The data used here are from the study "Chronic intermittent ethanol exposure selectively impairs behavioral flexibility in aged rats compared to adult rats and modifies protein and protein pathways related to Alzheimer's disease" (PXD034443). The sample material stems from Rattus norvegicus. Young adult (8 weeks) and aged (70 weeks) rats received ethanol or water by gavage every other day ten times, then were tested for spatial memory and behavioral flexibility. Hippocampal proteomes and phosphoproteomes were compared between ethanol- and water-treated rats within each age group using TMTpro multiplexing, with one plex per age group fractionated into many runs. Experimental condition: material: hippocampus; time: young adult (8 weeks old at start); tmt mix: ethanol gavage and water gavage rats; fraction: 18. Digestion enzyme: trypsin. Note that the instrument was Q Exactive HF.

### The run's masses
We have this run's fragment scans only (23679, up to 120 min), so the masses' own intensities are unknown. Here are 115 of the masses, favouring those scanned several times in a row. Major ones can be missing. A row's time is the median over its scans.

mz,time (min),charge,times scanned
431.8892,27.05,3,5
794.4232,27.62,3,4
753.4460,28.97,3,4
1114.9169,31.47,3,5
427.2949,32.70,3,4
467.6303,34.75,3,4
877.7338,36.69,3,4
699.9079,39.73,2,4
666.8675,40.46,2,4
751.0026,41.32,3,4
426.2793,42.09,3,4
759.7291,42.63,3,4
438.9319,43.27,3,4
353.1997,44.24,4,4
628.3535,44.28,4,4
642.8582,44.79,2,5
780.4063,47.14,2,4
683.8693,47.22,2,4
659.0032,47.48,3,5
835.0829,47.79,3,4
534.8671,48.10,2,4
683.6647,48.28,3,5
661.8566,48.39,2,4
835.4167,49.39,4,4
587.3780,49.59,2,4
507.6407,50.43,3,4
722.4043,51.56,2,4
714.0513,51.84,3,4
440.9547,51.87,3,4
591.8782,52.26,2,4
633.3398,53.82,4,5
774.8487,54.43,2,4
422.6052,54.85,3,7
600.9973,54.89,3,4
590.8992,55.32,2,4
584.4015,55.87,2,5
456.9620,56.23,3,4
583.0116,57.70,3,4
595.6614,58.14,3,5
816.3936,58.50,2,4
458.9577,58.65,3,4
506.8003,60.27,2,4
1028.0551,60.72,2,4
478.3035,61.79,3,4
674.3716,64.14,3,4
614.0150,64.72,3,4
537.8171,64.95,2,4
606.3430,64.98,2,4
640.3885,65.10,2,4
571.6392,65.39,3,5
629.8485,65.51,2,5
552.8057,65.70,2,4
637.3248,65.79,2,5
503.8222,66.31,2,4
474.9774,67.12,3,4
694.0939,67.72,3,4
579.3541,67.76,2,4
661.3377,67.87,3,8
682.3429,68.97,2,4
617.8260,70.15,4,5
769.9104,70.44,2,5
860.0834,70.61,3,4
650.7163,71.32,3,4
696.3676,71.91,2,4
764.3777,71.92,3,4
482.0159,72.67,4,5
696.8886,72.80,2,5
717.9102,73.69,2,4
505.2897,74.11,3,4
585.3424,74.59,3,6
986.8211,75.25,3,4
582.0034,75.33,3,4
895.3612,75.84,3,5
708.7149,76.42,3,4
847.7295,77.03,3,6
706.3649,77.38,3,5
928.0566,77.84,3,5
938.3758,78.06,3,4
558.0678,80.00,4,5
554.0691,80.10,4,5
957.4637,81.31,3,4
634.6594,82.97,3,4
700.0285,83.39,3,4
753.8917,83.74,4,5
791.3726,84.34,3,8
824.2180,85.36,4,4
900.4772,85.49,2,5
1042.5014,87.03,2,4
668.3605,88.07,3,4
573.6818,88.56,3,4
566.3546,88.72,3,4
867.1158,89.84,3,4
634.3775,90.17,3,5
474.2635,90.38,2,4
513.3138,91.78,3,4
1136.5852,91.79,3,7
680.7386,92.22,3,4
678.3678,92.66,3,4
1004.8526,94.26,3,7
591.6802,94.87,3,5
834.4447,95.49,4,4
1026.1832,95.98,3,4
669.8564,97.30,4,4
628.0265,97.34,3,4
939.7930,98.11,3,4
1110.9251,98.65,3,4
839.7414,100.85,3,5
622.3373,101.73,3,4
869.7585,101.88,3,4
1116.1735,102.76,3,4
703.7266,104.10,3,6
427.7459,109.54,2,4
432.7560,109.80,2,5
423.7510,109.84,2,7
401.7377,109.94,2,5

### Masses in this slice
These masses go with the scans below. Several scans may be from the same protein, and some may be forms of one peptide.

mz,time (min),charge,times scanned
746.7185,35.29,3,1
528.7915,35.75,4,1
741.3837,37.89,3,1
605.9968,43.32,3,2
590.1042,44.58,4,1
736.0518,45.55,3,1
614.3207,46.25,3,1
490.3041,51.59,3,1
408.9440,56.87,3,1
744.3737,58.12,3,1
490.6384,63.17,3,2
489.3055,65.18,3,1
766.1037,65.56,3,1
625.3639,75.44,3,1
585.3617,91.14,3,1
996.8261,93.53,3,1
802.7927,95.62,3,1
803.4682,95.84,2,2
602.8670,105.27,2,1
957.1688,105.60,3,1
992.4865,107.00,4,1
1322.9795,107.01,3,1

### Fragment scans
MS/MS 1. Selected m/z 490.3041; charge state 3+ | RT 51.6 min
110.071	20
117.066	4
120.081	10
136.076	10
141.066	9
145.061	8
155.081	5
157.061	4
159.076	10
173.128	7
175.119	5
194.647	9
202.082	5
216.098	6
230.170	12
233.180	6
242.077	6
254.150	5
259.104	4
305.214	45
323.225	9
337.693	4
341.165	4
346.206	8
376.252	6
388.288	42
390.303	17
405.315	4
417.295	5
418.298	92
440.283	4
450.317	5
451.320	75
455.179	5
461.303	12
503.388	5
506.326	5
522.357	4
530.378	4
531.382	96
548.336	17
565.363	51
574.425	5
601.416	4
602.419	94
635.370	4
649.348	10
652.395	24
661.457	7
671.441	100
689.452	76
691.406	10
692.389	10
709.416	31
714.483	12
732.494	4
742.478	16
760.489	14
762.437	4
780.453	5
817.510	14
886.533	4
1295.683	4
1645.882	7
Top hit: (tmtpro)-LLASAGSNK(tmtpro)
Estimated probability: 0.99
Peak labels: 451.320 (y1); 565.363 (y2); 652.395 (y3); 709.416 (y4); 780.453 (y5); 418.298 (b1); 531.382 (b2); 602.419 (b3); 689.452 (b4); 760.489 (b5); 817.510 (b6); 548.336 (y2-NH3); 635.370 (y3-NH3); 691.406 (y4-H2O); 692.389 (y4-NH3); 346.206 (y4-H2O²⁺); 762.437 (y5-H2O); 671.441 (b4-H2O); 742.478 (b5-H2O); 886.533 (b7-H2O); 390.303 (a1); 503.388 (a2); 574.425 (a3); 661.457 (a4); 732.494 (a5); 117.066 (internal-GS-CO); 141.066 (internal-AS-H2O); 145.061 (internal-GS); 159.076 (internal-AS); 202.082 (internal-SN); 216.098 (internal-SAG); 259.104 (internal-GSN); 305.214 (tag ion)

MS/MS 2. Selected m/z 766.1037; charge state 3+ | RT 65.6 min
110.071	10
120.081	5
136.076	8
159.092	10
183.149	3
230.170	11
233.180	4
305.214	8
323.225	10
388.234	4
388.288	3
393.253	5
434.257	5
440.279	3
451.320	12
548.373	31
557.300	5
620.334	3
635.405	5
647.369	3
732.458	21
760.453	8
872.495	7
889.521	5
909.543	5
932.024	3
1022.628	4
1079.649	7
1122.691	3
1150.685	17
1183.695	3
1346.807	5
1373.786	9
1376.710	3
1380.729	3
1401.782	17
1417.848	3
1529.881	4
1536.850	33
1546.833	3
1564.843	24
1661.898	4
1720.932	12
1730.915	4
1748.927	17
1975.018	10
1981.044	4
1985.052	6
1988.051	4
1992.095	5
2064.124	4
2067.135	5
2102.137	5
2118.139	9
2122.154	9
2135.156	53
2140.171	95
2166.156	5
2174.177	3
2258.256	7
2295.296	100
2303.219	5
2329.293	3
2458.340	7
Top hit: (tmtpro)-EWIRPLASGSYPSPK(tmtpro)
Estimated probability: 0.99
Peak labels: 451.320 (y1); 548.373 (y2); 635.405 (y3); 732.458 (y4); 932.024 (y14²⁺); 434.257 (b1); 620.334 (b2); 889.521 (b4); 1401.782 (b10); 1564.843 (b11); 1661.898 (b12); 1748.927 (b13); 872.495 (b4-NH3); 1546.833 (b11-H2O); 1730.915 (b13-H2O); 1373.786 (a10); 1536.850 (a11); 1720.932 (a13); 136.076 (Y immonium); 159.092 (W immonium); 305.214 (tag ion)

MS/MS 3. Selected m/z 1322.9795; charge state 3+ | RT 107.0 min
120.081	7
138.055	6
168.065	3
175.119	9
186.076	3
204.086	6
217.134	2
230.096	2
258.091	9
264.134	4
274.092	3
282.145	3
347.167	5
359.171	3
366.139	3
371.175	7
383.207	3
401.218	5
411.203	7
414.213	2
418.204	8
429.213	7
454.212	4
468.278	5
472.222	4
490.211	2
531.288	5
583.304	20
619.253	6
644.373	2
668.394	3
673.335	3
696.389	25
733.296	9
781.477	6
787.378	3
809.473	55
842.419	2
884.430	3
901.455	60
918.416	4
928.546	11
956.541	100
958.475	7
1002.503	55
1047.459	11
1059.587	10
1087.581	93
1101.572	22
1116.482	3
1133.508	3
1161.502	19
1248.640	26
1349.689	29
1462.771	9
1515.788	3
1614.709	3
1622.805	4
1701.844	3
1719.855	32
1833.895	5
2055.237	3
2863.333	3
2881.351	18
Top hit: (tmtpro)-YDLLFMPPSFPFGGMENPC(cam)LTFVTPC(cam)LLAGDR
Estimated probability: 0.99
Peak labels: 175.119 (y1); 347.167 (y3); 418.204 (y4); 531.288 (y5); 644.373 (y6); 901.455 (y8); 1002.503 (y9); 1101.572 (y10); 1248.640 (y11); 1349.689 (y12); 1462.771 (y13); 1622.805 (y14); 1719.855 (y15); 1833.895 (y16); 468.278 (b1); 583.304 (b2); 696.389 (b3); 809.473 (b4); 956.541 (b5); 1087.581 (b6); 1515.788 (b10); 787.378 (y7-NH3); 884.430 (y8-NH3); 1701.844 (y15-H2O); 2863.333 (y26-NH3); 668.394 (a3); 781.477 (a4); 928.546 (a5); 1059.587 (a6); 230.096 (internal-PC(cam)-CO); 258.091 (internal-PC(cam)); 264.134 (internal-PPS-H2O); 282.145 (internal-PPS); 359.171 (internal-PFGG); 371.175 (internal-PC(cam)L); 429.213 (internal-PPSF); 472.222 (internal-PC(cam)LT); 490.211 (internal-PFGGM); 619.253 (internal-PFGGME); 673.335 (internal-PPSFPF); 120.081 (F immonium)

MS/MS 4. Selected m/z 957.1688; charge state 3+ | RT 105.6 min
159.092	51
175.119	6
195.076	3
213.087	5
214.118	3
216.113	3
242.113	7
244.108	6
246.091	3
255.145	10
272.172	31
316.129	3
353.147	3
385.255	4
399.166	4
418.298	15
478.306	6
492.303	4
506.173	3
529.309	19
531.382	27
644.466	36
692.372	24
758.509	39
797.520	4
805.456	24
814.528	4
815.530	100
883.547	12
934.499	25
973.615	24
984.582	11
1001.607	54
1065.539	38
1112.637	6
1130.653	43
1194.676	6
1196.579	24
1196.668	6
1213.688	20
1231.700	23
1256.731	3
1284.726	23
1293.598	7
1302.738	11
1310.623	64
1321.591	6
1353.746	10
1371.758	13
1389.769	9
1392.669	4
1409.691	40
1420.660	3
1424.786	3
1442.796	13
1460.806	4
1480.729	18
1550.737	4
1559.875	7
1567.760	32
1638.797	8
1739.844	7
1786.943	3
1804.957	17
Top hit: (tmtpro)-LLLNGWETASAVNMMELYSGLPR
Estimated probability: 0.99
Peak labels: 175.119 (y1); 272.172 (y2); 385.255 (y3); 529.309 (y5); 692.372 (y6); 805.456 (y7); 934.499 (y8); 1065.539 (y9); 1196.579 (y10); 1310.623 (y11); 1409.691 (y12); 1480.729 (y13); 1567.760 (y14); 1638.797 (y15); 1739.844 (y16); 418.298 (b1); 531.382 (b2); 644.466 (b3); 758.509 (b4); 815.530 (b5); 1001.607 (b6); 1130.653 (b7); 1231.700 (b8); 1302.738 (b9); 1389.769 (b10); 1460.806 (b11); 1559.875 (b12); 1804.957 (b14); 255.145 (y2-NH3); 1293.598 (y11-NH3); 1392.669 (y12-NH3); 1550.737 (y14-NH3); 797.520 (b5-H2O); 984.582 (b6-NH3); 1112.637 (b7-H2O); 1213.688 (b8-H2O); 1284.726 (b9-H2O); 1371.758 (b10-H2O); 1442.796 (b11-H2O); 1786.943 (b14-H2O); 973.615 (a6); 214.118 (internal-VN); 216.113 (internal-GW-CO); 244.108 (internal-GW); 246.091 (internal-NM); 316.129 (internal-WE); 506.173 (internal-NMME); 159.092 (W immonium)

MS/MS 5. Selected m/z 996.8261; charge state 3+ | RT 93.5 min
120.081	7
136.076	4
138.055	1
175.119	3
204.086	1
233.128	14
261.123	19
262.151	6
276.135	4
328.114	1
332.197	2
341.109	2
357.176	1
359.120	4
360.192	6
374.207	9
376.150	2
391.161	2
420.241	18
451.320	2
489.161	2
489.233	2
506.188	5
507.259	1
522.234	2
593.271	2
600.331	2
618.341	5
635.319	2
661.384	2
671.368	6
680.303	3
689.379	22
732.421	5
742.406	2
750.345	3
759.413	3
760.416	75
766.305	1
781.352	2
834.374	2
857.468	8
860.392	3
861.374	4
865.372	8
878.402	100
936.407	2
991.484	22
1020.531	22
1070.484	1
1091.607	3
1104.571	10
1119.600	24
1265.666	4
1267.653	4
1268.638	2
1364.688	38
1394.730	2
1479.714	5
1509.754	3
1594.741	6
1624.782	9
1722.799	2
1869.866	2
Top hit: (tmtpro)-DPTAAPYVFQDDPYLIPTSAMESR
Estimated probability: 0.99
Peak labels: 175.119 (y1); 262.151 (y2); 522.234 (y4); 593.271 (y5); 680.303 (y6); 781.352 (y7); 878.402 (y8); 991.484 (y9); 1104.571 (y10); 1364.688 (y12); 1479.714 (y13); 1594.741 (y14); 1722.799 (y15); 1869.866 (y16); 420.241 (b1); 618.341 (b3); 689.379 (b4); 760.416 (b5); 857.468 (b6); 1020.531 (b7); 1119.600 (b8); 1394.730 (b10); 1509.754 (b11); 1624.782 (b12); 860.392 (y8-H2O); 861.374 (y8-NH3); 600.331 (b3-H2O); 671.368 (b4-H2O); 742.406 (b5-H2O); 661.384 (a4); 732.421 (a5); 1091.607 (a8); 233.128 (internal-PY-CO); 261.123 (internal-PY); 276.135 (internal-FQ); 328.114 (internal-DDP); 357.176 (internal-PTSA); 359.120 (internal-QDD); 360.192 (internal-PYV); 374.207 (internal-PYL); 376.150 (internal-DPY); 391.161 (internal-FQD); 489.233 (internal-DPYL); 506.188 (internal-FQDD); 507.259 (internal-PYVF); 635.319 (internal-PYVFQ); 750.345 (internal-PYVFQD); 120.081 (F immonium); 136.076 (Y immonium)

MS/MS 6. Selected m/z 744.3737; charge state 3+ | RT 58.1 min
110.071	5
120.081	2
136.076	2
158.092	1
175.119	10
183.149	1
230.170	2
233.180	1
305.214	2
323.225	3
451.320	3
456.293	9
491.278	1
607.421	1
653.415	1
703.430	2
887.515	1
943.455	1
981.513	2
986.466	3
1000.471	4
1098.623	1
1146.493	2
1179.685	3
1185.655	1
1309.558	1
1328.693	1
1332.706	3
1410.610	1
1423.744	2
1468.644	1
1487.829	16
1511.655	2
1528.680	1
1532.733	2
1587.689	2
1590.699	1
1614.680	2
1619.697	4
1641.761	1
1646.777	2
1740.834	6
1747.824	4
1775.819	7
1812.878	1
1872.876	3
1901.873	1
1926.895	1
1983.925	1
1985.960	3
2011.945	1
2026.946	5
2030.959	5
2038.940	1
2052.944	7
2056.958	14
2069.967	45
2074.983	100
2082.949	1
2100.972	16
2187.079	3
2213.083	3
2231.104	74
Top hit: no reliable match

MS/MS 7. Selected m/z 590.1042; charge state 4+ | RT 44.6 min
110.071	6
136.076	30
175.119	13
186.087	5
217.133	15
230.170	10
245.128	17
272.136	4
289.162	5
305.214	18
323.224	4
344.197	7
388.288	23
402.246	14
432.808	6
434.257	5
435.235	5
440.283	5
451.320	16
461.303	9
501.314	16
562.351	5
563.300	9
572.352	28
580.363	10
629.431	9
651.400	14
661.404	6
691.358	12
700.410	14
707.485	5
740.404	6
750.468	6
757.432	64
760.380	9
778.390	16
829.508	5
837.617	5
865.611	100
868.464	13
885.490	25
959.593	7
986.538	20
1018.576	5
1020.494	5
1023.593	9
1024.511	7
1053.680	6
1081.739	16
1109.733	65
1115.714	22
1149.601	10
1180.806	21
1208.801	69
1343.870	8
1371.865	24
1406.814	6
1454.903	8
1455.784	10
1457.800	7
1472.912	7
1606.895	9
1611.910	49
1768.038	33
Top hit: K(tmtpro)K(tmtpro)PFVYTQGQAVLNR
Estimated probability: 0.99
Peak labels: 175.119 (y1); 289.162 (y2); 402.246 (y3); 501.314 (y4); 572.352 (y5); 700.410 (y6); 757.432 (y7); 885.490 (y8); 986.538 (y9); 1149.601 (y10); 865.611 (b2); 1109.733 (b4); 1208.801 (b5); 1371.865 (b6); 1472.912 (b7); 272.136 (y2-NH3); 740.404 (y7-NH3); 868.464 (y8-NH3); 1454.903 (b7-H2O); 1768.038 (b10-H2O); 837.617 (a2); 1081.739 (a4); 1180.806 (a5); 1343.870 (a6); 186.087 (internal-QG); 217.133 (internal-PF-CO); 245.128 (internal-PF); 344.197 (internal-PFV); 136.076 (Y immonium); 305.214 (tag ion)

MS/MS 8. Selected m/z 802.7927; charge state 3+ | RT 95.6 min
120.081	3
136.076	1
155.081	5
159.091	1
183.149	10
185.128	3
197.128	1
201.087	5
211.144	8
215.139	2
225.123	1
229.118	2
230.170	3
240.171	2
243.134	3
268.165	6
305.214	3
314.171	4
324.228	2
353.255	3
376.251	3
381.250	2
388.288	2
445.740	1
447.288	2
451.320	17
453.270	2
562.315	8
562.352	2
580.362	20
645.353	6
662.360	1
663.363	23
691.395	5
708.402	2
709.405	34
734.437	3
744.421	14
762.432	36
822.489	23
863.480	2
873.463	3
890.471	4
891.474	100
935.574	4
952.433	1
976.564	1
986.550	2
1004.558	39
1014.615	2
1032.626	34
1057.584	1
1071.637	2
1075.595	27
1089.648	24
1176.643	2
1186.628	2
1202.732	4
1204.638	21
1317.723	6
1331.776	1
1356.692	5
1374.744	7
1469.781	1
Top hit: (tmtpro)-AADTVELAELGPLLEEK(tmtpro)
Estimated probability: 0.99
Peak labels: 451.320 (y1); 580.362 (y2); 709.405 (y3); 822.489 (y4); 935.574 (y5); 1032.626 (y6); 1089.648 (y7); 1202.732 (y8); 1331.776 (y9); 376.251 (b1); 447.288 (b2); 562.315 (b3); 663.363 (b4); 762.432 (b5); 891.474 (b6); 1004.558 (b7); 1075.595 (b8); 1204.638 (b9); 1317.723 (b10); 1374.744 (b11); 562.352 (y2-H2O); 691.395 (y3-H2O); 1014.615 (y6-H2O); 1071.637 (y7-H2O); 645.353 (b4-H2O); 744.421 (b5-H2O); 873.463 (b6-H2O); 986.550 (b7-H2O); 1057.584 (b8-H2O); 1186.628 (b9-H2O); 734.437 (a5); 863.480 (a6); 976.564 (a7); 1176.643 (a9); 155.081 (internal-GP); 183.149 (internal-PL-CO); 185.128 (internal-LA); 201.087 (internal-AE); 211.144 (internal-PL); 215.139 (internal-EL-CO); 225.123 (internal-EL-H2O); 229.118 (internal-VE); 243.134 (internal-EL); 268.165 (internal-LGP); 314.171 (internal-ELA); 324.228 (internal-PLL); 381.250 (internal-LGPL); 453.270 (internal-PLLE); 305.214 (tag ion)

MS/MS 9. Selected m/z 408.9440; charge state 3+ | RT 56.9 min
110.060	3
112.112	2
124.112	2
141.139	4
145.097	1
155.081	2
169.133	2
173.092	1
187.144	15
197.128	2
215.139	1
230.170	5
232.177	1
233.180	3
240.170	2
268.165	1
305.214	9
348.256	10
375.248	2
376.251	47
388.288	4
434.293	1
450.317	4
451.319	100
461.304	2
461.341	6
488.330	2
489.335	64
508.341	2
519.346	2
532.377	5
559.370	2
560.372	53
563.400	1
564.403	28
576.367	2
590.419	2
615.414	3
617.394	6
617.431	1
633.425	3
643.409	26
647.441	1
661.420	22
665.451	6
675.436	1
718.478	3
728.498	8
Top hit: unidentified

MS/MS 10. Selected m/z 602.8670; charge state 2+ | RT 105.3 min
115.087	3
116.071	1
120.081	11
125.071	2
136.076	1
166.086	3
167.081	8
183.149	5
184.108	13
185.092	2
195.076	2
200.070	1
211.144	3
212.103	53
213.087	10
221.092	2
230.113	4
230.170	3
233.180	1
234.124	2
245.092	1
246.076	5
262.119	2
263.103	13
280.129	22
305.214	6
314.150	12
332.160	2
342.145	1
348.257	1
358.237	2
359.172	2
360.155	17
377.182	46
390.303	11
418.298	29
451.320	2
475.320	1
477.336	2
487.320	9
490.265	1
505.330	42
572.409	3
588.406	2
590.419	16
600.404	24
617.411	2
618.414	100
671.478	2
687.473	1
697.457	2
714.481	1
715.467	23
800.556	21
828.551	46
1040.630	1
Top hit: (tmtpro)-ISLPLPNF
Estimated probability: 0.99
Peak labels: 166.086 (y1); 280.129 (y2); 377.182 (y3); 490.265 (y4); 418.298 (b1); 505.330 (b2); 618.414 (b3); 715.467 (b4); 828.551 (b5); 262.119 (y2-H2O); 263.103 (y2-NH3); 359.172 (y3-H2O); 360.155 (y3-NH3); 487.320 (b2-H2O); 600.404 (b3-H2O); 697.457 (b4-H2O); 390.303 (a1); 477.336 (a2); 590.419 (a3); 687.473 (a4); 800.556 (a5); 183.149 (internal-LP-CO); 184.108 (internal-PN-CO); 211.144 (internal-LP); 212.103 (internal-PN); 120.081 (F immonium); 305.214 (tag ion)

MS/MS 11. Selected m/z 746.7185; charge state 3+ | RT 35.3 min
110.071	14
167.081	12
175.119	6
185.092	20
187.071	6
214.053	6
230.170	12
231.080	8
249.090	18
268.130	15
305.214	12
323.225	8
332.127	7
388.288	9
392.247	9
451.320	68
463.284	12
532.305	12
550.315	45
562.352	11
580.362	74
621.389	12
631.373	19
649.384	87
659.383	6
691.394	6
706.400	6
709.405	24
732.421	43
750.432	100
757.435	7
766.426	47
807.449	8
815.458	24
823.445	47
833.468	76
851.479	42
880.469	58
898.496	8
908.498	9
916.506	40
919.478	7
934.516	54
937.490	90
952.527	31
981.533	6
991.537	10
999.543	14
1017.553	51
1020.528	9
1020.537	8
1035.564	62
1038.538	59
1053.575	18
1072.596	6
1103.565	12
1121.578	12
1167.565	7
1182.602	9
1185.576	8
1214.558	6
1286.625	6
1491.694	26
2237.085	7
Top hit: (tmtpro)-SASVTTTTM(ox)TGGGGEEK(tmtpro)
Estimated probability: 0.99
Peak labels: 451.320 (y1); 580.362 (y2); 709.405 (y3); 766.426 (y4); 823.445 (y5); 880.469 (y6); 937.490 (y7); 1038.538 (y8); 1185.576 (y9); 1286.625 (y10); 392.247 (b1); 463.284 (b2); 550.315 (b3); 649.384 (b4); 750.432 (b5); 851.479 (b6); 952.527 (b7); 1053.575 (b8); 562.352 (y2-H2O); 691.394 (y3-H2O); 919.478 (y7-H2O); 1020.528 (y8-H2O); 1121.578 (y9-CH4SO); 1167.565 (y9-H2O); 532.305 (b3-H2O); 631.373 (b4-H2O); 732.421 (b5-H2O); 833.468 (b6-H2O); 934.516 (b7-H2O); 1035.564 (b8-H2O); 1182.602 (b9-H2O); 621.389 (a4); 187.071 (internal-GE); 231.080 (internal-TM(ox)-H2O); 249.090 (internal-TM(ox)); 305.214 (tag ion)

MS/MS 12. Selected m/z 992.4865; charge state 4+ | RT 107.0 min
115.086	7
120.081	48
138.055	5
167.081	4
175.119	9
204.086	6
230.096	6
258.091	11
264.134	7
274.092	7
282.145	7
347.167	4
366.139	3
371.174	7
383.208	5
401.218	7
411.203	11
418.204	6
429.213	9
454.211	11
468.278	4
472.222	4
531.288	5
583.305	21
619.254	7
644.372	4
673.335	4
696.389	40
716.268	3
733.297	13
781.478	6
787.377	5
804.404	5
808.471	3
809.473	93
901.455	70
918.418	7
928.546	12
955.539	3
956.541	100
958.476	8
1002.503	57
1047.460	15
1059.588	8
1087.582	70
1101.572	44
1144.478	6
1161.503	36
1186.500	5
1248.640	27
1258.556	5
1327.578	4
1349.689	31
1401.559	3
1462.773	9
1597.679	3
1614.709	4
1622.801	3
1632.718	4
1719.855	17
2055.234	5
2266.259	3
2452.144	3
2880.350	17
Same neutral mass as scan 3, at another charge and at about the same time. Recurring here: scan 3's y8, y9, y10, y11, y12, y13, y14 and y15.
Top hit: (tmtpro)-YDLLFMPPSFPFGGMENPC(cam)LTFVTPC(cam)LLAGDR
Estimated probability: 0.99
Peak labels: 175.119 (y1); 347.167 (y3); 418.204 (y4); 531.288 (y5); 644.372 (y6); 804.404 (y7); 901.455 (y8); 1002.503 (y9); 1101.572 (y10); 1248.640 (y11); 1349.689 (y12); 1462.773 (y13); 1622.801 (y14); 1719.855 (y15); 2452.144 (y22); 2880.350 (y26); 468.278 (b1); 583.305 (b2); 696.389 (b3); 809.473 (b4); 956.541 (b5); 1087.582 (b6); 787.377 (y7-NH3); 781.478 (a4); 928.546 (a5); 1059.588 (a6); 230.096 (internal-PC(cam)-CO); 258.091 (internal-PC(cam)); 264.134 (internal-PPS-H2O); 282.145 (internal-PPS); 371.174 (internal-PC(cam)L); 429.213 (internal-PPSF); 472.222 (internal-PC(cam)LT); 619.254 (internal-PFGGME); 673.335 (internal-PPSFPF); 120.081 (F immonium)

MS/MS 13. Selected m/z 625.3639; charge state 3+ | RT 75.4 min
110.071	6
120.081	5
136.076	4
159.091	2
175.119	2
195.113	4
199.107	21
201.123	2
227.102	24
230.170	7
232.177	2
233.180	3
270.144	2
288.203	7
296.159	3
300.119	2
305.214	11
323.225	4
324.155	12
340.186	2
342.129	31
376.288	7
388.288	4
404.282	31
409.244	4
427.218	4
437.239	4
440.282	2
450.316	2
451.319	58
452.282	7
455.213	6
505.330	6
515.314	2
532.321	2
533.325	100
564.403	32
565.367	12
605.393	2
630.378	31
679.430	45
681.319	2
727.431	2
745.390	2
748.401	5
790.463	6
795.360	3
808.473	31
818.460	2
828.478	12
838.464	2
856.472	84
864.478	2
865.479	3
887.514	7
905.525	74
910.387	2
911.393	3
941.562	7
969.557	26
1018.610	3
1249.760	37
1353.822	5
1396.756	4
Top hit: (tmtpro)-VEPPELPEDLK(tmtpro)
Estimated probability: 0.99
Peak labels: 451.319 (y1); 564.403 (y2); 679.430 (y3); 808.473 (y4); 905.525 (y5); 1018.610 (y6); 404.282 (b1); 533.325 (b2); 630.378 (b3); 727.431 (b4); 856.472 (b5); 969.557 (b6); 790.463 (y4-H2O); 887.514 (y5-H2O); 515.314 (b2-H2O); 838.464 (b5-H2O); 376.288 (a1); 505.330 (a2); 828.478 (a5); 941.562 (a6); 195.113 (internal-PP); 199.107 (internal-EP-CO); 227.102 (internal-EP); 324.155 (internal-EPP); 340.186 (internal-PEL); 342.129 (internal-PED); 437.239 (internal-PPEL); 455.213 (internal-LPED); 305.214 (tag ion)

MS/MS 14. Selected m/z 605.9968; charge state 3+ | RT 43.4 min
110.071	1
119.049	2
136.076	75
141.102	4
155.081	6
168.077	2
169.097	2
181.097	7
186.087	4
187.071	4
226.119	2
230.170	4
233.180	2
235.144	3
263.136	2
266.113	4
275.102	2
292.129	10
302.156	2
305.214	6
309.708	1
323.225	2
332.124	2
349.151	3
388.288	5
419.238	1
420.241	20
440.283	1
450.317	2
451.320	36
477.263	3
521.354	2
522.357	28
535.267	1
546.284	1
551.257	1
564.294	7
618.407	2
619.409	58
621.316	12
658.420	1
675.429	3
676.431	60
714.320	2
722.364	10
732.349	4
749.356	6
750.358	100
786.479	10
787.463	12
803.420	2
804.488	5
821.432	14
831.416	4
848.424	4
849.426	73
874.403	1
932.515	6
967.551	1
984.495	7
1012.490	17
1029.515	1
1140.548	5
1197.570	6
Top hit: (tmtpro)-N(deam)GSGEVYQGPAK(tmtpro)
Estimated probability: 0.99
Peak labels: 451.320 (y1); 522.357 (y2); 619.409 (y3); 676.431 (y4); 804.488 (y5); 967.551 (y6); 420.241 (b1); 477.263 (b2); 564.294 (b3); 621.316 (b4); 750.358 (b5); 849.426 (b6); 1012.490 (b7); 1140.548 (b8); 1197.570 (b9); 658.420 (y4-H2O); 787.463 (y5-NH3); 546.284 (b3-H2O); 732.349 (b5-H2O); 831.416 (b6-H2O); 722.364 (a5); 821.432 (a6); 984.495 (a7); 141.102 (internal-PA-CO); 155.081 (internal-GP); 169.097 (internal-PA); 186.087 (internal-QG); 187.071 (internal-GE); 226.119 (internal-GPA); 235.144 (internal-VY-CO); 263.136 (internal-VY); 292.129 (internal-YQ); 349.151 (internal-YQG); 136.076 (Y immonium); 305.214 (tag ion)

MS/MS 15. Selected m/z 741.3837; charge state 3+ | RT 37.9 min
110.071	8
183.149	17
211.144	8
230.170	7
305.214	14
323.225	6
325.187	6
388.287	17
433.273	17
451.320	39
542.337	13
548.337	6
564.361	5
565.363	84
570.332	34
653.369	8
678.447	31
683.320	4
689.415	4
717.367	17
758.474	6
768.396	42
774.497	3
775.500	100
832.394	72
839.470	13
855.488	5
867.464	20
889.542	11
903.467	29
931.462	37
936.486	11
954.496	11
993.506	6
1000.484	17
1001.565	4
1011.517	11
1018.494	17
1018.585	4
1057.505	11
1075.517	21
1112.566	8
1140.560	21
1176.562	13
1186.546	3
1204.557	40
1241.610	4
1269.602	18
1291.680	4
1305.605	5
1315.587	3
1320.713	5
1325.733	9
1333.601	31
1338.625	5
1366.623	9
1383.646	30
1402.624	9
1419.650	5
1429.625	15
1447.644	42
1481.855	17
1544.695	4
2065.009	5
Top hit: (tmtpro)-QHM(ox)DVSGEENPLNK(tmtpro)
Estimated probability: 0.99
Peak labels: 451.320 (y1); 565.363 (y2); 678.447 (y3); 775.500 (y4); 889.542 (y5); 1018.585 (y6); 1291.680 (y9); 433.273 (b1); 570.332 (b2); 717.367 (b3); 832.394 (b4); 931.462 (b5); 1018.494 (b6); 1075.517 (b7); 1204.557 (b8); 1333.601 (b9); 1447.644 (b10); 1544.695 (b11); 548.337 (y2-NH3); 758.474 (y4-NH3); 1001.565 (y6-NH3); 653.369 (b3-CH4SO); 768.396 (b4-CH4SO); 867.464 (b5-CH4SO); 954.496 (b6-CH4SO); 1000.484 (b6-H2O); 1011.517 (b7-CH4SO); 1057.505 (b7-H2O); 1140.560 (b8-CH4SO); 1186.546 (b8-H2O); 1269.602 (b9-CH4SO); 1315.587 (b9-H2O); 1383.646 (b10-CH4SO); 1429.625 (b10-H2O); 542.337 (a2); 903.467 (a5); 1176.562 (a8); 1305.605 (a9); 1419.650 (a10); 183.149 (internal-PL-CO); 211.144 (internal-PL); 325.187 (internal-NPL); 110.071 (H immonium); 305.214 (tag ion)

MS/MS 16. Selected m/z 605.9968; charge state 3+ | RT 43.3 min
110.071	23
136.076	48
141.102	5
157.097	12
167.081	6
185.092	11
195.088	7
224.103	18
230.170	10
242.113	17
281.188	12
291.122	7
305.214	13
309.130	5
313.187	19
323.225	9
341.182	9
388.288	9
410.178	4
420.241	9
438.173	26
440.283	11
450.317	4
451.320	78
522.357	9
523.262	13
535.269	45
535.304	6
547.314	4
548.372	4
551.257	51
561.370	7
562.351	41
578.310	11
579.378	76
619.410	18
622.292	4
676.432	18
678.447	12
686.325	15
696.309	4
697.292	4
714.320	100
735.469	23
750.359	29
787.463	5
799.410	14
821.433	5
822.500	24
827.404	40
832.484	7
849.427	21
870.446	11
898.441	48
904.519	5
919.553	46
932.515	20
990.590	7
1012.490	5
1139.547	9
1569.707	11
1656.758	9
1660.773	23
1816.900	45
Same precursor as scan 14 and at about the same time. Shared peaks include scan 14's b1, b5, b6, b7, y1, y2, y3 and y4.
Top hit: (tmtpro)-N(deam)GSGEVYQGPAK(tmtpro)
Estimated probability: 0.99
Peak labels: 451.320 (y1); 522.357 (y2); 619.410 (y3); 676.432 (y4); 420.241 (b1); 750.359 (b5); 849.427 (b6); 1012.490 (b7); 787.463 (y5-NH3); 821.433 (a6); 136.076 (Y immonium); 305.214 (tag ion)

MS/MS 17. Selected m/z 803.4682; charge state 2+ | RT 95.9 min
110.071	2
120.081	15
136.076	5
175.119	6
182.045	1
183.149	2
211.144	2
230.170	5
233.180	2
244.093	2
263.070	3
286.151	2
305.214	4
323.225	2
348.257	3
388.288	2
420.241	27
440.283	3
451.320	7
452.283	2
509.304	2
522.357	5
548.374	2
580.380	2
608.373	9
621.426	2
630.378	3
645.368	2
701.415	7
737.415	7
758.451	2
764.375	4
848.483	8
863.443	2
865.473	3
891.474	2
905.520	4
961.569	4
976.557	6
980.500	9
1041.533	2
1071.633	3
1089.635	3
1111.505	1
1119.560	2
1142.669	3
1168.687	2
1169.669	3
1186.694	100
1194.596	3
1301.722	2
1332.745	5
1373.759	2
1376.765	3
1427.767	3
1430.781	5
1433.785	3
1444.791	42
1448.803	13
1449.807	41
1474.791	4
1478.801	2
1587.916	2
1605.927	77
Top hit: (tmtpro)-DPLAFLQTLQR
Estimated probability: 0.99
Peak labels: 175.119 (y1); 645.368 (y5); 758.451 (y6); 905.520 (y7); 976.557 (y8); 1186.694 (y10); 420.241 (b1); 630.378 (b3); 701.415 (b4); 848.483 (b5); 961.569 (b6); 1089.635 (b7); 286.151 (y2-NH3); 1168.687 (y10-H2O); 1169.669 (y10-NH3); 1605.927 (precursor); 120.081 (F immonium); 305.214 (tag ion)

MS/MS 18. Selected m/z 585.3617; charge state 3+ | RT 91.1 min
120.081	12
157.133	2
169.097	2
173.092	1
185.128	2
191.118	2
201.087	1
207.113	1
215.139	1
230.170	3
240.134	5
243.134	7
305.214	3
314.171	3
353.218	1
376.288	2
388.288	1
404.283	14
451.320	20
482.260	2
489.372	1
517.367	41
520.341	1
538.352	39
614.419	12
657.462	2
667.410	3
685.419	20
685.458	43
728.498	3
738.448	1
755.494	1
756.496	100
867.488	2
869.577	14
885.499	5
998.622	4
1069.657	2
Top hit: (tmtpro)-VIPAALEAFSK(tmtpro)
Estimated probability: 0.99
Peak labels: 451.320 (y1); 538.352 (y2); 685.419 (y3); 885.499 (y5); 404.283 (b1); 517.367 (b2); 614.419 (b3); 685.458 (b4); 756.496 (b5); 869.577 (b6); 998.622 (b7); 1069.657 (b8); 520.341 (y2-H2O); 667.410 (y3-H2O); 738.448 (y4-H2O); 867.488 (y5-H2O); 376.288 (a1); 489.372 (a2); 657.462 (a4); 728.498 (a5); 157.133 (internal-AL-CO); 169.097 (internal-PA); 173.092 (internal-EA-CO); 185.128 (internal-AL); 201.087 (internal-EA); 215.139 (internal-LE-CO); 240.134 (internal-PAA); 243.134 (internal-LE); 314.171 (internal-ALE); 353.218 (internal-IPAA); 482.260 (internal-PAALE); 120.081 (F immonium); 305.214 (tag ion)

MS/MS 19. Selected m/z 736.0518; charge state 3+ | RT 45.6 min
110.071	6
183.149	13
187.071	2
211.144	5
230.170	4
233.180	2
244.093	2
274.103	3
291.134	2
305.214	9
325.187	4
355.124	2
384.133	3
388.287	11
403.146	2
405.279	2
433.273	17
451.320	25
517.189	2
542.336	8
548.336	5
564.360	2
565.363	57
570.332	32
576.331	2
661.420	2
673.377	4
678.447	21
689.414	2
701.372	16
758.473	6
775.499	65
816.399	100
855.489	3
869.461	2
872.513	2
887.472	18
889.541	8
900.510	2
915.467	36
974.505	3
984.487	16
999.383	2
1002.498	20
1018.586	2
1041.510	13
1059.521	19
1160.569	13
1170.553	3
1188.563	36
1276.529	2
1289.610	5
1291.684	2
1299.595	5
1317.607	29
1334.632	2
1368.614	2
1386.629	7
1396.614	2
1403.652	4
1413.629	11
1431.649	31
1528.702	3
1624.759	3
Compared with scan 15, the neutral mass is about 16.00 Da lighter. The peaks in common include that scan's b2, y1, y2, y3, y4, y5, y6 and y9. Shifted by that mass: that scan's b3 to 701.372, b4 to 816.399, b5 to 915.467, b6 to 1002.498, b7 to 1059.521.
Top hit: (tmtpro)-QHMDVSGEENPLNK(tmtpro)
Estimated probability: 0.99
Peak labels: 451.320 (y1); 565.363 (y2); 678.447 (y3); 775.499 (y4); 889.541 (y5); 1018.586 (y6); 1291.684 (y9); 433.273 (b1); 570.332 (b2); 701.372 (b3); 816.399 (b4); 915.467 (b5); 1002.498 (b6); 1059.521 (b7); 1188.563 (b8); 1317.607 (b9); 1431.649 (b10); 1528.702 (b11); 548.336 (y2-NH3); 661.420 (y3-NH3); 758.473 (y4-NH3); 872.513 (y5-NH3); 984.487 (b6-H2O); 1041.510 (b7-H2O); 1170.553 (b8-H2O); 1299.595 (b9-H2O); 1413.629 (b10-H2O); 1624.759 (b12-NH3); 405.279 (a1); 542.336 (a2); 673.377 (a3); 887.472 (a5); 974.505 (a6); 1160.569 (a8); 1289.610 (a9); 1403.652 (a10); 183.149 (internal-PL-CO); 187.071 (internal-GE); 211.144 (internal-PL); 244.093 (internal-EN); 274.103 (internal-SGE); 325.187 (internal-NPL); 384.133 (internal-HMD); 403.146 (internal-SGEE); 110.071 (H immonium); 305.214 (tag ion)

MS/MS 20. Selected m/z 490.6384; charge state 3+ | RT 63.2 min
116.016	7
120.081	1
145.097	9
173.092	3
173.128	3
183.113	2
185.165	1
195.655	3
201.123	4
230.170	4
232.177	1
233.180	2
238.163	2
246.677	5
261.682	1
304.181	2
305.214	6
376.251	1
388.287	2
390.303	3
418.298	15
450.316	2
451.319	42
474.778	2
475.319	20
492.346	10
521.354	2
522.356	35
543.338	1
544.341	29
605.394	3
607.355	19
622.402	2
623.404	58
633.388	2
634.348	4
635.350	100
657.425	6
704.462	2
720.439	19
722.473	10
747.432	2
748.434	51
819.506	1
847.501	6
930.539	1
Top hit: (tmtpro)-IGC(cam)IVTAK(tmtpro)
Estimated probability: 0.99
Peak labels: 451.319 (y1); 522.356 (y2); 261.682 (y2²⁺); 623.404 (y3); 722.473 (y4); 418.298 (b1); 475.319 (b2); 635.350 (b3); 748.434 (b4); 847.501 (b5); 605.394 (y3-H2O); 704.462 (y4-H2O); 930.539 (b6-H2O); 390.303 (a1); 607.355 (a3); 720.439 (a4); 819.506 (a5); 145.097 (internal-TA-CO); 173.092 (internal-TA); 173.128 (internal-VT-CO); 183.113 (internal-VT-H2O); 201.123 (internal-VT); 305.214 (tag ion)

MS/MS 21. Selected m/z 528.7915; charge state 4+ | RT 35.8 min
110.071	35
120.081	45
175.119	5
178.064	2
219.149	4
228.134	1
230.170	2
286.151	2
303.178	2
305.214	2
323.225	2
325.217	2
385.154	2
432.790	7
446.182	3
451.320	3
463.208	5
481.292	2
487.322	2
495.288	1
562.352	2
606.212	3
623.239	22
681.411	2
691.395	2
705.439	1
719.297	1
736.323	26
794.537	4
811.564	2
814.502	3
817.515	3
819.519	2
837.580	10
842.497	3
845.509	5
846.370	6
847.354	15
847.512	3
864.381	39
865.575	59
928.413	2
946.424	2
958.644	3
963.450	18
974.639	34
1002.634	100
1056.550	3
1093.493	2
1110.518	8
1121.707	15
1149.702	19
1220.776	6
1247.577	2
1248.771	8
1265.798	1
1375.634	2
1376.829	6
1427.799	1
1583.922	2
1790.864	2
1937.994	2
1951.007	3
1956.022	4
Top hit: (tmtpro)-K(tmtpro)GAHFVQLC(cam)C(cam)QR
Estimated probability: 0.99
Peak labels: 175.119 (y1); 303.178 (y2); 463.208 (y3); 623.239 (y4); 736.323 (y5); 864.381 (y6); 963.450 (y7); 1110.518 (y8); 1247.577 (y9); 1375.634 (y11); 794.537 (b2); 865.575 (b3); 1002.634 (b4); 1149.702 (b5); 1248.771 (b6); 1376.829 (b7); 286.151 (y2-NH3); 446.182 (y3-NH3); 606.212 (y4-NH3); 719.297 (y5-NH3); 847.354 (y6-NH3); 946.424 (y7-NH3); 1093.493 (y8-NH3); 837.580 (a3); 974.639 (a4); 1121.707 (a5); 1220.776 (a6); 228.134 (internal-VQ); 110.071 (H immonium); 120.081 (F immonium); 305.214 (tag ion)

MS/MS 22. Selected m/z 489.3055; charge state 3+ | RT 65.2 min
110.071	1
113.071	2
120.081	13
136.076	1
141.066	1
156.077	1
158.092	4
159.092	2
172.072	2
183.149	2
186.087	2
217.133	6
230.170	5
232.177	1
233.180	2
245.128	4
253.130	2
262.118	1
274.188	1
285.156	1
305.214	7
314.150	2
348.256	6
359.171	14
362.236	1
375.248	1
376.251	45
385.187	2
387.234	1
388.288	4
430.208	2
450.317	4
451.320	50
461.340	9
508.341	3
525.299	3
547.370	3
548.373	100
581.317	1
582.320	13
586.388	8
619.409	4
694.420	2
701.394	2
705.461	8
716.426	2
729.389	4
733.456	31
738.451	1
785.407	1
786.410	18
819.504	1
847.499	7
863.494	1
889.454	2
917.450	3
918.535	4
Top hit: (tmtpro)-ALPFNAPK(tmtpro)
Estimated probability: 0.99
Peak labels: 451.320 (y1); 548.373 (y2); 619.409 (y3); 376.251 (b1); 586.388 (b3); 733.456 (b4); 847.499 (b5); 918.535 (b6); 716.426 (y4-NH3); 863.494 (y5-NH3); 348.256 (a1); 461.340 (a2); 705.461 (a4); 819.504 (a5); 158.092 (internal-NA-CO); 186.087 (internal-NA); 217.133 (internal-PF-CO); 245.128 (internal-PF); 262.118 (internal-FN); 359.171 (internal-PFN); 430.208 (internal-PFNA); 120.081 (F immonium); 305.214 (tag ion)
Further peaks fit a co-eluting peptide: (tmtpro)-GYGFGMVK(tmtpro), 3+, precursor 489.62. Ions: 525.299 (b2); 582.320 (b3); 729.389 (b4); 738.451 (y4); 786.410 (b5); 917.450 (b6)

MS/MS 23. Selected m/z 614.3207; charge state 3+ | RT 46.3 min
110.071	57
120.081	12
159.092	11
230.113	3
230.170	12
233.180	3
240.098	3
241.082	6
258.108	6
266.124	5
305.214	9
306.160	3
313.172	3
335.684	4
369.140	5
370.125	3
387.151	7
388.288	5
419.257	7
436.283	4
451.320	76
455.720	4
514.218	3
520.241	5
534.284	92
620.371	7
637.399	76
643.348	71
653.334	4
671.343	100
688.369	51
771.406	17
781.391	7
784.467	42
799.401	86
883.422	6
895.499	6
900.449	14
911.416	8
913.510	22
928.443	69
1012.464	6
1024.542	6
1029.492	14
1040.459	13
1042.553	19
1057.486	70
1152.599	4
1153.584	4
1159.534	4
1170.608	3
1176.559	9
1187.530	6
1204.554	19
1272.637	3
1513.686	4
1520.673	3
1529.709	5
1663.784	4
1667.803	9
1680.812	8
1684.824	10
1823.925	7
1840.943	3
Top hit: (tmtpro)-NDHQEEFWK(tmtpro)
Estimated probability: 0.99
Peak labels: 451.320 (y1); 637.399 (y2); 784.467 (y3); 913.510 (y4); 1042.553 (y5); 1170.608 (y6); 419.257 (b1); 534.284 (b2); 671.343 (b3); 799.401 (b4); 928.443 (b5); 1057.486 (b6); 1204.554 (b7); 620.371 (y2-NH3); 895.499 (y4-H2O); 1024.542 (y5-H2O); 1152.599 (y6-H2O); 1153.584 (y6-NH3); 653.334 (b3-H2O); 781.391 (b4-H2O); 911.416 (b5-NH3); 455.720 (b5-H2O²⁺); 1040.459 (b6-NH3); 520.241 (b6-H2O²⁺); 1187.530 (b7-NH3); 643.348 (a3); 771.406 (a4); 900.449 (a5); 1029.492 (a6); 1176.559 (a7); 1840.943 (precursor); 230.113 (internal-QE-CO); 240.098 (internal-QE-H2O); 258.108 (internal-QE); 266.124 (internal-HQ); 369.140 (internal-QEE-H2O); 387.151 (internal-QEE); 110.071 (H immonium); 120.081 (F immonium); 159.092 (W immonium); 305.214 (tag ion)

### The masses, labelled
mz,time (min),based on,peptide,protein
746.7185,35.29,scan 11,(tmtpro)-SASVTTTTM(ox)TGGGGEEK(tmtpro),Aimp1
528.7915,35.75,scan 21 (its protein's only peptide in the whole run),(tmtpro)-K(tmtpro)GAHFVQLC(cam)C(cam)QR,Mccc2 (rests on one peptide)
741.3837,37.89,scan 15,(tmtpro)-QHM(ox)DVSGEENPLNK(tmtpro),Rnpep
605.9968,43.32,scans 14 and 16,(tmtpro)-N(deam)GSGEVYQGPAK(tmtpro),Hsd17b4
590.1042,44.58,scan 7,K(tmtpro)K(tmtpro)PFVYTQGQAVLNR,Rnpep
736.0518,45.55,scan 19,(tmtpro)-QHMDVSGEENPLNK(tmtpro),Rnpep
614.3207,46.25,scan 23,(tmtpro)-NDHQEEFWK(tmtpro),Rnpep
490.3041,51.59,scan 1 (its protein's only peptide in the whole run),(tmtpro)-LLASAGSNK(tmtpro),Nemf (rests on one peptide)
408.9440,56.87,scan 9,unassigned,-
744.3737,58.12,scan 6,unassigned,-
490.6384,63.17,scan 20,(tmtpro)-IGC(cam)IVTAK(tmtpro),Aimp1
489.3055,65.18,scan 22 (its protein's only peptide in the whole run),(tmtpro)-ALPFNAPK(tmtpro),Ccdc124 (rests on one peptide)
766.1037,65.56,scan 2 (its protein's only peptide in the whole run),(tmtpro)-EWIRPLASGSYPSPK(tmtpro),Fbxo42 (rests on one peptide)
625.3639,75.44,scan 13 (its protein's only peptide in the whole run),(tmtpro)-VEPPELPEDLK(tmtpro),Them6 (rests on one peptide)
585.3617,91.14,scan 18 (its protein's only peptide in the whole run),(tmtpro)-VIPAALEAFSK(tmtpro),Hdhd5 (rests on one peptide)
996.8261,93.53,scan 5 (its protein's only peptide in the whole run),(tmtpro)-DPTAAPYVFQDDPYLIPTSAMESR,Ptcd3 (rests on one peptide)
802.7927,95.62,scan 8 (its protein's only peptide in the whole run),(tmtpro)-AADTVELAELGPLLEEK(tmtpro),Adipor1 (rests on one peptide)
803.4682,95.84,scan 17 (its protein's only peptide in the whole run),(tmtpro)-DPLAFLQTLQR,Cyp7b1 (rests on one peptide)
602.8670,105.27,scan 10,(tmtpro)-ISLPLPNF,Vim
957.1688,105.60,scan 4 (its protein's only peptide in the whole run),(tmtpro)-LLLNGWETASAVNMMELYSGLPR,Lcmt1 (rests on one peptide)
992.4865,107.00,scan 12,(tmtpro)-YDLLFMPPSFPFGGMENPC(cam)LTFVTPC(cam)LLAGDR,Rnpep
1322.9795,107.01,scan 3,(tmtpro)-YDLLFMPPSFPFGGMENPC(cam)LTFVTPC(cam)LLAGDR,Rnpep

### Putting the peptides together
- Scans 3, 7, 12, 15, 19 and 23: 4 peptides of Aminopeptidase B (Rnpep, O09175). These scans cover residues 162-176, 286-317, 381-394 and 582-590 of its 650 residues.
- Scans 11 and 20: 2 peptides of Aminoacyl tRNA synthetase complex-interacting multifunctional protein 1 (Aimp1, Q4G079). These scans cover residues 114-130 and 168-175 of its 321 residues.